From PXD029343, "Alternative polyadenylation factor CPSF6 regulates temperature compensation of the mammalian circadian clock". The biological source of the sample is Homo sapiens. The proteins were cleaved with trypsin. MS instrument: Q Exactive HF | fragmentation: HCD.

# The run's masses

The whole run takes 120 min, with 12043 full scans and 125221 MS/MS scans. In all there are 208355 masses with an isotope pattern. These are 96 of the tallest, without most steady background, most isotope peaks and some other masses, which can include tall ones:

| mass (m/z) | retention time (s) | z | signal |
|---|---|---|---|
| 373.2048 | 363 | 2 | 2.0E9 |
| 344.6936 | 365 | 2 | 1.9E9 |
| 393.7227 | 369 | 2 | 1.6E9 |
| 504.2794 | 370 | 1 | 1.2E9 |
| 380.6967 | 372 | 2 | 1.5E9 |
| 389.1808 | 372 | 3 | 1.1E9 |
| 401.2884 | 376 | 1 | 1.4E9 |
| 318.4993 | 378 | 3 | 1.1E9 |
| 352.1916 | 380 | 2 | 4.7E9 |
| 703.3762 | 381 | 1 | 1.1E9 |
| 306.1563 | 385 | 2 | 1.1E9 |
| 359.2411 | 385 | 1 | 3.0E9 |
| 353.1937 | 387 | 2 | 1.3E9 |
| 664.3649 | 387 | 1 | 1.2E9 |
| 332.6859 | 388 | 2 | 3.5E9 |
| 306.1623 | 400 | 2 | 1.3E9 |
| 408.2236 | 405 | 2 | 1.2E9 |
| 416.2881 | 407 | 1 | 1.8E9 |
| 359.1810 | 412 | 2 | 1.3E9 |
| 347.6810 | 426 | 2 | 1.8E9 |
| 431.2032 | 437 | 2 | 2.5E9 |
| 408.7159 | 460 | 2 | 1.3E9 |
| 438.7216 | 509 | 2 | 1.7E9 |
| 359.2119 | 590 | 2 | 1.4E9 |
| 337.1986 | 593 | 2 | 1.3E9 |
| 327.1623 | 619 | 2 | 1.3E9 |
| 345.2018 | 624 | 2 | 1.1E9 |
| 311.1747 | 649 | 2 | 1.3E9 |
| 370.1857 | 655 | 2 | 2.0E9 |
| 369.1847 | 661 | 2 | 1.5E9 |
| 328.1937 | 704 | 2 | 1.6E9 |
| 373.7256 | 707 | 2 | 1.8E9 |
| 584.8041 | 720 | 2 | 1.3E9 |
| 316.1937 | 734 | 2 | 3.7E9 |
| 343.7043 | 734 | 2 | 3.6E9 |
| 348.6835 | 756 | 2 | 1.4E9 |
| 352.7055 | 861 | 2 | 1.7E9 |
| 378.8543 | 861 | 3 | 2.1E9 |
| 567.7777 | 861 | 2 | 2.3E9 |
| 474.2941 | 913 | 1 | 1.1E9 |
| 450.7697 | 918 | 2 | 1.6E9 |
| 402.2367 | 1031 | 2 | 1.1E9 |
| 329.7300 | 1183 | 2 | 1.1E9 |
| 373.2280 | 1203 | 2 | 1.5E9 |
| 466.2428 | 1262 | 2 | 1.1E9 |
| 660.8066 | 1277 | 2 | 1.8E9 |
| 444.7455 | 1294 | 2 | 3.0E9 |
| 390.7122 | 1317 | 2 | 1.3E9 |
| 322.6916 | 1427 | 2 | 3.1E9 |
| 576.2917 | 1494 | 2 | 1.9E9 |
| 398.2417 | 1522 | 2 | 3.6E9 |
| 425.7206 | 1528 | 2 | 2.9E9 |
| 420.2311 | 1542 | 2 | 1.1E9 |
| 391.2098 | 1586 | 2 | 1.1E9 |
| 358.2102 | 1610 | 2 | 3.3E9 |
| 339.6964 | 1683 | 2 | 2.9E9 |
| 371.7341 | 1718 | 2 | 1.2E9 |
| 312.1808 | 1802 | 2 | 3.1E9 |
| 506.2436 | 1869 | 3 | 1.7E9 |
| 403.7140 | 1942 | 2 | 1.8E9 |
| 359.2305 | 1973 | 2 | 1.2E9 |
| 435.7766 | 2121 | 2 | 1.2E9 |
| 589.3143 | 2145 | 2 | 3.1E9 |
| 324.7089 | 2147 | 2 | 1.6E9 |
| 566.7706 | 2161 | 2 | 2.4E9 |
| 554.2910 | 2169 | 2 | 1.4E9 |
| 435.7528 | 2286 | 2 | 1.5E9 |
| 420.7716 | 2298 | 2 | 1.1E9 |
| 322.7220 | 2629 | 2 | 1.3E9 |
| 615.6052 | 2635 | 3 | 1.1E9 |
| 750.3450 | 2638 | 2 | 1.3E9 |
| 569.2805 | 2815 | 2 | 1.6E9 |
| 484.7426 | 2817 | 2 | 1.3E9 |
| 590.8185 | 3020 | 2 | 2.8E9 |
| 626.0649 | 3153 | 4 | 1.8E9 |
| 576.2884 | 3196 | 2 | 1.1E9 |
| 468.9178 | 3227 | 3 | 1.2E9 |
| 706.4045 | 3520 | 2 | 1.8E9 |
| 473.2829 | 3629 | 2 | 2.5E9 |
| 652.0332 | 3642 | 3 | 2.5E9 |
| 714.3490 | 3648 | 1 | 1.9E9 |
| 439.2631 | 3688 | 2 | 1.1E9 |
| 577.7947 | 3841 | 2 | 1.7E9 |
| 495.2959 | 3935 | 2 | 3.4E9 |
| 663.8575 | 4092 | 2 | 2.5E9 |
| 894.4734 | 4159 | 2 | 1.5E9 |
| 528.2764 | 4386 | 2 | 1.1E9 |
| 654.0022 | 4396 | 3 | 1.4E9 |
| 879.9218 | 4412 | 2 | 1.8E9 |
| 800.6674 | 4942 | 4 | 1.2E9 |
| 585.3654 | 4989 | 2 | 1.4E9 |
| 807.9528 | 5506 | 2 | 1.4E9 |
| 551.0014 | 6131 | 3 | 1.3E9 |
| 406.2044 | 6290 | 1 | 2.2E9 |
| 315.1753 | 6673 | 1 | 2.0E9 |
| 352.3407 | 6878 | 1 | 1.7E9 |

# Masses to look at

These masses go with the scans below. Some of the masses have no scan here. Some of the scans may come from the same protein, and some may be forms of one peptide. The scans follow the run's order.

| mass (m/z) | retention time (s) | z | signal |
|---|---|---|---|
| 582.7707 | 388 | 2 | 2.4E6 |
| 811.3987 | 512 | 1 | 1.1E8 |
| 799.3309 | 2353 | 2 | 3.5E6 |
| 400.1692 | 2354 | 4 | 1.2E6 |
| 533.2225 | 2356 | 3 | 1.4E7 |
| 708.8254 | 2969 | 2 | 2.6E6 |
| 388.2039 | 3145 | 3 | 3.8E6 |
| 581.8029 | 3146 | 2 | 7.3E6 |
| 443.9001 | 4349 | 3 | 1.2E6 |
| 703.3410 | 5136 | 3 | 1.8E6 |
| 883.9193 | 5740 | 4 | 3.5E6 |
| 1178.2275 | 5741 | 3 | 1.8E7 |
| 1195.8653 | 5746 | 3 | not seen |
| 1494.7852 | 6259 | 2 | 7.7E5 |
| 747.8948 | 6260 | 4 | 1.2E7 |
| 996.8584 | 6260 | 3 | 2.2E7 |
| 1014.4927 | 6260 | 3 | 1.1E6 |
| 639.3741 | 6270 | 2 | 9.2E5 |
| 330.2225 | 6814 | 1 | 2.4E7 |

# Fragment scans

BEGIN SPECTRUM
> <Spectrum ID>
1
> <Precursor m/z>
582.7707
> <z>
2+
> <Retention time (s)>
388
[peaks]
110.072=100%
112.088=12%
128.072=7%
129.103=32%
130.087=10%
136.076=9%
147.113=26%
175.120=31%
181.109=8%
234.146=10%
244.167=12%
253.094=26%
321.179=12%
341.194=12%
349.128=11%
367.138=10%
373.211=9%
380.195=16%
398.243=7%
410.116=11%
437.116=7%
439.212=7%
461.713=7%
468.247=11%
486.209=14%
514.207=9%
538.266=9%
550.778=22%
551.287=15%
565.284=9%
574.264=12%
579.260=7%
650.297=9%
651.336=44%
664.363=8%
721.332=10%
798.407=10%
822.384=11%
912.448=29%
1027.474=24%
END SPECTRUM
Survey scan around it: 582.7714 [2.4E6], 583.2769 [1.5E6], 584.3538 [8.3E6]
Peptide: HDNFPHNQR
Probability: 0.99
Protein: Translin-associated protein X (TSNAX, Q99598)
Assignments: [(110.07, "Imm-H"), (112.09, "Imm-R-NH3"), (175.12, "y1"), (253.09, "b2"), (349.13, "b3-H2O"), (367.14, "b3"), (486.21, "a4"), (514.21, "b4"), (574.26, "precursor-NH3++"), (651.34, "y5"), (798.41, "y6"), (912.45, "y7"), (1027.47, "y8")]

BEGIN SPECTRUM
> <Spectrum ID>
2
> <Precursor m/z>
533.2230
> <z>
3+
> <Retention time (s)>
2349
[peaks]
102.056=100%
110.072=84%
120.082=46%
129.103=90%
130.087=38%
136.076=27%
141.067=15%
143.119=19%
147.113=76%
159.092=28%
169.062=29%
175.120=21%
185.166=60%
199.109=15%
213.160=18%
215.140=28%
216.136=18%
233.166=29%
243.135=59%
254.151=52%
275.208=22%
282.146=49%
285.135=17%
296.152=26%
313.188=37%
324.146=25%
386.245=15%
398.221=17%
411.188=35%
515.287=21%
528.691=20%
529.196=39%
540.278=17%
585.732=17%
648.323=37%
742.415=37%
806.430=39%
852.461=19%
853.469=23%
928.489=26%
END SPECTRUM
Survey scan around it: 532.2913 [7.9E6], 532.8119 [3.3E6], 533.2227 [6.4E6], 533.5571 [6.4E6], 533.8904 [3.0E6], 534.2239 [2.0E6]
Peptide: EGLELPEDEEEKK plus an iron(III) ion in place of three protons (+52.911 Da), site not determined
Probability: 0.40
Protein: Heat shock protein HSP 90-beta (HSP90AB1, P08238) (or a close relative), if the peptide is right
Assignments: [(102.06, "a1"), (129.10, "y1-H2O"), (130.09, "y1-NH3"), (147.11, "y1"), (169.06, "b2-H2O"), (275.21, "y2"), (282.15, "b3-H2O"), (386.25, "y3-H2O"), (411.19, "b4-H2O"), (515.29, "y4-H2O"), (528.69, "y8++")]

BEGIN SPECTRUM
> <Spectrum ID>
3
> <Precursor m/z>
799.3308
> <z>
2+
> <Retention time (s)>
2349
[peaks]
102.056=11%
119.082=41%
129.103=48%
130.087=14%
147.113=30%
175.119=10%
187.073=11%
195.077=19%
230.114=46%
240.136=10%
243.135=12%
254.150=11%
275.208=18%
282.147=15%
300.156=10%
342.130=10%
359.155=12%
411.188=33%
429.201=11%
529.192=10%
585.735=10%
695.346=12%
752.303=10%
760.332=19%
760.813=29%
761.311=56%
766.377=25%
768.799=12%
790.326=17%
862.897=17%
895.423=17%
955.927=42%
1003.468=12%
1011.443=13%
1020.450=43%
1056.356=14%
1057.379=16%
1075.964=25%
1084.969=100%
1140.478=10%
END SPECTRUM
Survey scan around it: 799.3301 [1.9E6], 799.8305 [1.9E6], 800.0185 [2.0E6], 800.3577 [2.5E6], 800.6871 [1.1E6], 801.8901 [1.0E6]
Peptide: EGLELPEDEEEKK and an iron(III) ion in place of three protons (+52.911 Da), position not fixed by the fragments
Probability: 0.90
Protein: Heat shock protein HSP 90-beta (HSP90AB1, P08238) (or a close relative)
Assignments: [(102.06, "a1"), (129.10, "y1-H2O"), (130.09, "y1-NH3"), (147.11, "y1"), (187.07, "b2"), (275.21, "y2"), (282.15, "b3-H2O"), (300.16, "b3"), (411.19, "b4-H2O"), (429.20, "b4"), (760.33, "y6-NH3"), (790.33, "precursor-H2O++"), (1056.36, "y8")]

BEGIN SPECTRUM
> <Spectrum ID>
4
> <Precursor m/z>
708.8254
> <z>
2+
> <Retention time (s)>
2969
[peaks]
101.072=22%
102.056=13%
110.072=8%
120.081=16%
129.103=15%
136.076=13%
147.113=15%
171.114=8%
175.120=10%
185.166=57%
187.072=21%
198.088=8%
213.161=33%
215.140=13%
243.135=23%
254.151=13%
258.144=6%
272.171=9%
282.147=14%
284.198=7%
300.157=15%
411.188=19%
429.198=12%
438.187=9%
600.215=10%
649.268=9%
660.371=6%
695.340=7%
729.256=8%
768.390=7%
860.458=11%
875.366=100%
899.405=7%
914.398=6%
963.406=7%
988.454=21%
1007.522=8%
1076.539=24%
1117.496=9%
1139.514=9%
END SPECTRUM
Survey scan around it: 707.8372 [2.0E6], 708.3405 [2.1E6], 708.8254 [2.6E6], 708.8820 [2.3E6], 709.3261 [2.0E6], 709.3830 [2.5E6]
Against scan 3, the neutral mass is about 181.01 Da lighter. The peaks in common include that scan's b2, b3, b4 and y1.
Peptide: EGLELPEDEEEK
Probability: 0.99
Protein: Heat shock protein HSP 90-beta (HSP90AB1, P08238) (or a close relative)
Assignments: [(102.06, "a1"), (129.10, "y1-H2O"), (147.11, "y1"), (171.11, "int GL"), (187.07, "b2"), (215.14, "int LE-CO"), (243.14, "int LE"), (258.14, "y2-H2O"), (282.15, "b3-H2O"), (300.16, "b3"), (411.19, "b4-H2O"), (429.20, "b4"), (438.19, "y7++"), (600.22, "int PEDEE"), (649.27, "y5"), (729.26, "int PEDEEE"), (875.37, "y7"), (988.45, "y8"), (1117.50, "y9")]

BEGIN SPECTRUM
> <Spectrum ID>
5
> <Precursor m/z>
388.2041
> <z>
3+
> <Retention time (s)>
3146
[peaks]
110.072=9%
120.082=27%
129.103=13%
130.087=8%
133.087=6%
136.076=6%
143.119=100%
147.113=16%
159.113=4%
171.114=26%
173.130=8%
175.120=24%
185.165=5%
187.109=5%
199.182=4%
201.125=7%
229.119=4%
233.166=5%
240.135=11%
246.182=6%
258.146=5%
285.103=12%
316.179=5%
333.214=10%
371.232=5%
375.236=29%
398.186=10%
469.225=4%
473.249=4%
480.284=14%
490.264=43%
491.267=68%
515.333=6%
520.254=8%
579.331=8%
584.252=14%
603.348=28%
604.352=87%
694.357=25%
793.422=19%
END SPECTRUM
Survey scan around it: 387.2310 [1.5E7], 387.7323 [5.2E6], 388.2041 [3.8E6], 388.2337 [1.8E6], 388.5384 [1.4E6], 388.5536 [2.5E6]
Peptide: HM(ox)LADVFSVK
Probability: 0.99
Protein: Translin-associated protein X (TSNAX, Q99598)
Assignments: [(110.07, "Imm-H"), (120.08, "Imm-F"), (129.10, "y1-H2O"), (130.09, "y1-NH3"), (147.11, "y1"), (246.18, "y2"), (285.10, "b2"), (333.21, "y3"), (398.19, "b3"), (469.23, "b4"), (480.28, "y4"), (520.25, "b5-CH4SO"), (584.25, "b5")]

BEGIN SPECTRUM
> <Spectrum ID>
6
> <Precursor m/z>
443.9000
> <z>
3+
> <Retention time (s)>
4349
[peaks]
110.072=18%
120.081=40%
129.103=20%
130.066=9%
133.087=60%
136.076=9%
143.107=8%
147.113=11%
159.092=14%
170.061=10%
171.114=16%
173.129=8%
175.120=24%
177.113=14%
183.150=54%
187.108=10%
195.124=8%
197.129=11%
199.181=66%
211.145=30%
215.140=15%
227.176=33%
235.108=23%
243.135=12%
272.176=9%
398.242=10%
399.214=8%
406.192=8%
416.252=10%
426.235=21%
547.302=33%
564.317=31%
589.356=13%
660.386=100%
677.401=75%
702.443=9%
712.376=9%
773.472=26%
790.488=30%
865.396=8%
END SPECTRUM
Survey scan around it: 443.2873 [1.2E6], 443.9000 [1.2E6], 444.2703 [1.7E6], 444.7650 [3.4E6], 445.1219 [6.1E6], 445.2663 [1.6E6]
Peptide: DFLELAEIHSR
Probability: 0.90
Protein: Oxysterol-binding protein 2 (OSBP2, Q969R2)
Assignments: [(110.07, "Imm-H"), (120.08, "Imm-F"), (175.12, "y1"), (235.11, "a2"), (399.21, "y3"), (712.38, "y6")]

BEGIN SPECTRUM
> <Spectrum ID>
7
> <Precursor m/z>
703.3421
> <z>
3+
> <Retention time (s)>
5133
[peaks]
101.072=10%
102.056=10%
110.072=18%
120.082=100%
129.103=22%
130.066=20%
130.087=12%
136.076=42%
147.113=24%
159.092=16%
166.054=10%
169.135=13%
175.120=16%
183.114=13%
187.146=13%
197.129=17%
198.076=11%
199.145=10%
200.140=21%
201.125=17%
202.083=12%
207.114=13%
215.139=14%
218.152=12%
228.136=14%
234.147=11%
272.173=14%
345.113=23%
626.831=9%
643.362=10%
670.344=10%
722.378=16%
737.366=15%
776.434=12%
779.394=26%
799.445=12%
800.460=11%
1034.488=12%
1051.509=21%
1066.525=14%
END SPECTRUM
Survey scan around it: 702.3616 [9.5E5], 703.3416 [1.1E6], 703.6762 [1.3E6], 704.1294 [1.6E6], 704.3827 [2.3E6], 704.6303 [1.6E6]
Peptide: QVYDGFSFIGNTGPYEVSK
Probability: 0.90
Protein: Translin-associated protein X (TSNAX, Q99598)
Assignments: [(101.07, "a1"), (102.06, "Imm-E"), (120.08, "Imm-F"), (129.10, "y1-H2O"), (130.09, "y1-NH3"), (136.08, "Imm-Y"), (147.11, "y1"), (200.14, "a2"), (228.14, "b2"), (234.15, "y2"), (722.38, "y6"), (779.39, "y7"), (1034.49, "y10-NH3"), (1051.51, "y10")]

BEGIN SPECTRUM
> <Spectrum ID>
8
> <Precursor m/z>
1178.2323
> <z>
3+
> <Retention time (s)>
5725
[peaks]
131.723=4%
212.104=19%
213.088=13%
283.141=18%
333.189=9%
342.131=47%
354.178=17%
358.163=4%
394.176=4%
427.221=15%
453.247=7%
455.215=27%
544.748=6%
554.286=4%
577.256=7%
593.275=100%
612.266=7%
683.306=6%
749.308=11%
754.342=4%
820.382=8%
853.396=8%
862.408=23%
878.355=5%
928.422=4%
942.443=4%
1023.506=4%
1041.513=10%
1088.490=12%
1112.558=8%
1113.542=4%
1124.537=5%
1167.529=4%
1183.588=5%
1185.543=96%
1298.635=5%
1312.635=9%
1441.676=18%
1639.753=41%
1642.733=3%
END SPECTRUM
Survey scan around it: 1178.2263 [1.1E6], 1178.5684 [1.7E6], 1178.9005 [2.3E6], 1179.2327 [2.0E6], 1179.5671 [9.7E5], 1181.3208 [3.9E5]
Peptide: LGLGIDEDEVAAEEPNAAVPDEIPPLEGDEDASR
Probability: 0.90
Protein: Heat shock protein HSP 90-beta (HSP90AB1, P08238)
Assignments: [(212.10, "int PN"), (213.09, "int PD"), (283.14, "int PNA"), (333.19, "y3"), (342.13, "int PDE"), (354.18, "int PNAA"), (358.16, "int IDE"), (453.25, "int PNAAV"), (455.22, "int PDEI"), (544.75, "y10++"), (577.26, "y5"), (593.28, "y11++"), (749.31, "y7"), (820.38, "y15++"), (878.36, "y8"), (942.44, "b9"), (1023.51, "b10-H2O"), (1041.51, "b10"), (1088.49, "y10"), (1112.56, "b11"), (1167.53, "y11-H2O"), (1183.59, "b12"), (1185.54, "y11"), (1298.64, "y12"), (1312.64, "b13"), (1441.68, "b14"), (1639.75, "y15")]

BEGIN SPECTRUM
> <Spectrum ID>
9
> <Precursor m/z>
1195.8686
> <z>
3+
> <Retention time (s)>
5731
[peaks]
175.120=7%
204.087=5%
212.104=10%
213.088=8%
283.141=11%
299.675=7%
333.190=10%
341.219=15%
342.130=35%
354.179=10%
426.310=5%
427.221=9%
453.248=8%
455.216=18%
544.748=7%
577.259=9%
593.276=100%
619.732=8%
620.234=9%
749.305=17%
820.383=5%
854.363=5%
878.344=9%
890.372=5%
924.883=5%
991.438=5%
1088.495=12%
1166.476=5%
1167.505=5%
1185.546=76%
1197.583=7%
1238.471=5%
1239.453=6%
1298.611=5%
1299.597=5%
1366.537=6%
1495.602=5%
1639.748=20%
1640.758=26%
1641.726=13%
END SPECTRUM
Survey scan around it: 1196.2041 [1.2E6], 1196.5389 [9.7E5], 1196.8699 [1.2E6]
Peptide: LGLGIDEDEVAAEEPNAAVPDEIPPLEGDEDASR, carrying an iron(III) ion in place of three protons (+52.911 Da) at an undetermined site
Probability: 0.40
Protein: Heat shock protein HSP 90-beta (HSP90AB1, P08238), if the peptide is right
Assignments: [(175.12, "y1"), (212.10, "int PN"), (213.09, "int PD"), (283.14, "int PNA"), (333.19, "y3"), (341.22, "b4"), (342.13, "int PDE"), (354.18, "int PNAA"), (453.25, "int PNAAV"), (455.22, "int PDEI"), (544.75, "y10++"), (577.26, "y5"), (593.28, "y11++"), (749.31, "y7"), (820.38, "y15++"), (878.34, "y8"), (991.44, "y9"), (1088.50, "y10"), (1185.55, "y11"), (1298.61, "y12"), (1639.75, "y15"), (1640.76, "y15 iso1")]

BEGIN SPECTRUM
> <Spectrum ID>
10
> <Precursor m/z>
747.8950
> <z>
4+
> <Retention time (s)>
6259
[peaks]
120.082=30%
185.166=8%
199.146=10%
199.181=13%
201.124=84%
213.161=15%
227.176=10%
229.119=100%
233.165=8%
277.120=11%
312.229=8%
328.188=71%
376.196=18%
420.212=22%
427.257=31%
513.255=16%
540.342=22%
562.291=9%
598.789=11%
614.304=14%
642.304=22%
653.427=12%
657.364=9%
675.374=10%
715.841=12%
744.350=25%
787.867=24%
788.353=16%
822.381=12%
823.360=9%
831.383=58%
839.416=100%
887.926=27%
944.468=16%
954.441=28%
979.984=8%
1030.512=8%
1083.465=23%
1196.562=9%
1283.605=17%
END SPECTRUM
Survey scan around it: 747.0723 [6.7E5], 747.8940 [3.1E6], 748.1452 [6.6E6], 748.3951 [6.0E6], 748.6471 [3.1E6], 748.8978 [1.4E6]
Peptide: DLVVLLFETALLSSGFSLEDPQTHSNR
Probability: 0.99
Protein: Heat shock protein HSP 90-beta (HSP90AB1, P08238)
Assignments: [(120.08, "Imm-F"), (185.17, "int LV-CO"), (199.15, "int VV"), (199.18, "int LL-CO"), (201.12, "a2"), (213.16, "int LV"), (227.18, "int LL"), (229.12, "b2"), (277.12, "int FE"), (312.23, "int LVV"), (328.19, "b3"), (376.20, "y3"), (420.21, "y7++"), (427.26, "b4"), (513.26, "y4"), (540.34, "b5"), (598.79, "y10++"), (614.30, "y5"), (642.30, "y11++"), (653.43, "b6"), (715.84, "y12++"), (744.35, "y13++"), (787.87, "y14++"), (831.38, "y15++"), (839.42, "y7"), (887.93, "y16++"), (944.47, "y17++"), (954.44, "y8"), (979.98, "y18++"), (1030.51, "y19++"), (1196.56, "y10"), (1283.61, "y11")]

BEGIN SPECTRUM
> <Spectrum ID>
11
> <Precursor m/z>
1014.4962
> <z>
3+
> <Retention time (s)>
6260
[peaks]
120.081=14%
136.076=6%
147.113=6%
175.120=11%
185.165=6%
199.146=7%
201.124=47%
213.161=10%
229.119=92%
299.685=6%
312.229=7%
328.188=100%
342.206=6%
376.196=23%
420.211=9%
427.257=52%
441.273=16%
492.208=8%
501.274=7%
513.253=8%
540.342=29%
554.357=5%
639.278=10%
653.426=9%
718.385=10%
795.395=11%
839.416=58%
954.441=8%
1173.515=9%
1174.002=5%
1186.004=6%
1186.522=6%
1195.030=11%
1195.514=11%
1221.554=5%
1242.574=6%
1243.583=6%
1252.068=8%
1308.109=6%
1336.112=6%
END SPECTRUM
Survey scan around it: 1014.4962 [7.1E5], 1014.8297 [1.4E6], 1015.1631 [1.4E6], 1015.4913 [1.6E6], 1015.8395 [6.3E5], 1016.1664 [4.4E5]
Peptide: DLVVLLFETALLSSGFSLEDPQTHSNR with an iron(III) ion in place of three protons (+52.911 Da) (unlocalised)
Probability: 0.40
Protein: Heat shock protein HSP 90-beta (HSP90AB1, P08238), if the peptide is right
Assignments: [(120.08, "Imm-F"), (175.12, "y1"), (185.17, "int LV-CO"), (199.15, "int VV"), (201.12, "a2"), (213.16, "int LV"), (229.12, "b2"), (312.23, "int LVV"), (328.19, "b3"), (376.20, "y3"), (420.21, "y7++"), (427.26, "b4"), (513.25, "y4"), (540.34, "b5"), (653.43, "b6"), (839.42, "y7"), (954.44, "y8"), (1195.03, "y21++"), (1308.11, "y23++")]

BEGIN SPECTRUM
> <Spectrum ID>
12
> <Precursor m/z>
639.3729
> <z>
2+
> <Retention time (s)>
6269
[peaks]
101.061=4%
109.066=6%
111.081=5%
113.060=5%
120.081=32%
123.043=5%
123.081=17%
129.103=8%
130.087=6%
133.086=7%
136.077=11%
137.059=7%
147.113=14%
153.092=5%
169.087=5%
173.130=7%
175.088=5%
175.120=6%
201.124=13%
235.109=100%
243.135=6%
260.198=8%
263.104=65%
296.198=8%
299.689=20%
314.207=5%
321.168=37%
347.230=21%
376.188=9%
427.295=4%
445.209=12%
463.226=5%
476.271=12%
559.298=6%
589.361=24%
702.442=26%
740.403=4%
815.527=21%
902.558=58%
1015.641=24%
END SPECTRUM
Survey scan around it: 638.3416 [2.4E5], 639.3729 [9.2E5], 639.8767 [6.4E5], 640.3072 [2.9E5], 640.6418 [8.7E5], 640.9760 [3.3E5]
Peptide: DFLSLLLESLK
Probability: 0.99
Protein: Transmembrane protein 39A (TMEM39A, Q9NV64)
Assignments: [(120.08, "Imm-F"), (129.10, "y1-H2O"), (130.09, "y1-NH3"), (147.11, "y1"), (173.13, "int LS-CO"), (201.12, "int LS"), (235.11, "a2"), (243.14, "int LE"), (260.20, "y2"), (263.10, "b2"), (296.20, "int LSL-H2O"), (314.21, "int LSL"), (347.23, "y3"), (376.19, "b3"), (427.30, "int LSLL"), (445.21, "b4-H2O"), (463.23, "b4"), (476.27, "y4"), (589.36, "y5"), (702.44, "y6"), (815.53, "y7"), (902.56, "y8"), (1015.64, "y9")]

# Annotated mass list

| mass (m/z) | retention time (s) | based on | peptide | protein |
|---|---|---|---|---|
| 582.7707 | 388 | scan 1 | HDNFPHNQR | TSNAX |
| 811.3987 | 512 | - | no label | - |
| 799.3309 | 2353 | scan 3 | EGLELPEDEEEKK with an iron(III) ion in place of three protons (+52.911 Da); the site is not settled | HSP90AB1 (or a close relative) |
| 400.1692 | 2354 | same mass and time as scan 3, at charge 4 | EGLELPEDEEEKK, carrying an iron(III) ion in place of three protons (+52.911 Da) at an undetermined site | HSP90AB1 (or a close relative) |
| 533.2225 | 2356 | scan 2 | EGLELPEDEEEKK and an iron(III) ion in place of three protons (+52.911 Da), position not fixed by the fragments (only a guess) | HSP90AB1 (or a close relative), if the peptide is right |
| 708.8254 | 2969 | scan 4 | EGLELPEDEEEK | HSP90AB1 (or a close relative) |
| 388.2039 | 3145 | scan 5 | HM(ox)LADVFSVK | TSNAX |
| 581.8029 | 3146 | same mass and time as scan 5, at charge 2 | HM(ox)LADVFSVK | TSNAX |
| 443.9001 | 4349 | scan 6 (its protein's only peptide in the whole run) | DFLELAEIHSR | OSBP2 (rests on one peptide) |
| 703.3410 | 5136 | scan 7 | QVYDGFSFIGNTGPYEVSK | TSNAX |
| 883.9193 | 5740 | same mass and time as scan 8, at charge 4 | LGLGIDEDEVAAEEPNAAVPDEIPPLEGDEDASR | HSP90AB1 |
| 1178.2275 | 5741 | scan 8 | LGLGIDEDEVAAEEPNAAVPDEIPPLEGDEDASR | HSP90AB1 |
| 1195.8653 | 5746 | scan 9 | LGLGIDEDEVAAEEPNAAVPDEIPPLEGDEDASR, carrying an iron(III) ion in place of three protons (+52.911 Da) at an undetermined site (only a guess) | HSP90AB1, if the peptide is right |
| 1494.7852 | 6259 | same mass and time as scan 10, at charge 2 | DLVVLLFETALLSSGFSLEDPQTHSNR | HSP90AB1 |
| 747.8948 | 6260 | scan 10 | DLVVLLFETALLSSGFSLEDPQTHSNR | HSP90AB1 |
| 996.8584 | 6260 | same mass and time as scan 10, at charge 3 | DLVVLLFETALLSSGFSLEDPQTHSNR | HSP90AB1 |
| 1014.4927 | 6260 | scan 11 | DLVVLLFETALLSSGFSLEDPQTHSNR + an iron(III) ion in place of three protons (+52.911 Da) (site open) (only a guess) | HSP90AB1, if the peptide is right |
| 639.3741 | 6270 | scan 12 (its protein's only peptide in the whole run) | DFLSLLLESLK | TMEM39A (rests on one peptide) |
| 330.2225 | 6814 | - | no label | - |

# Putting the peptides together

- Scans 1, 5 and 7: 3 peptides of Translin-associated protein X (TSNAX, Q99598). These scans cover residues 15-23, 223-241 and 270-279 of its 290 residues.
- Scans 3, 4, 8 and 10: 4 peptides of Heat shock protein HSP 90-beta (HSP90AB1, P08238). These scans cover residues 539-551, 653-679 and 686-719 of its 724 residues. 2 of the peptides could also come from a close relative. Scans 2, 9 and 11 may belong here too.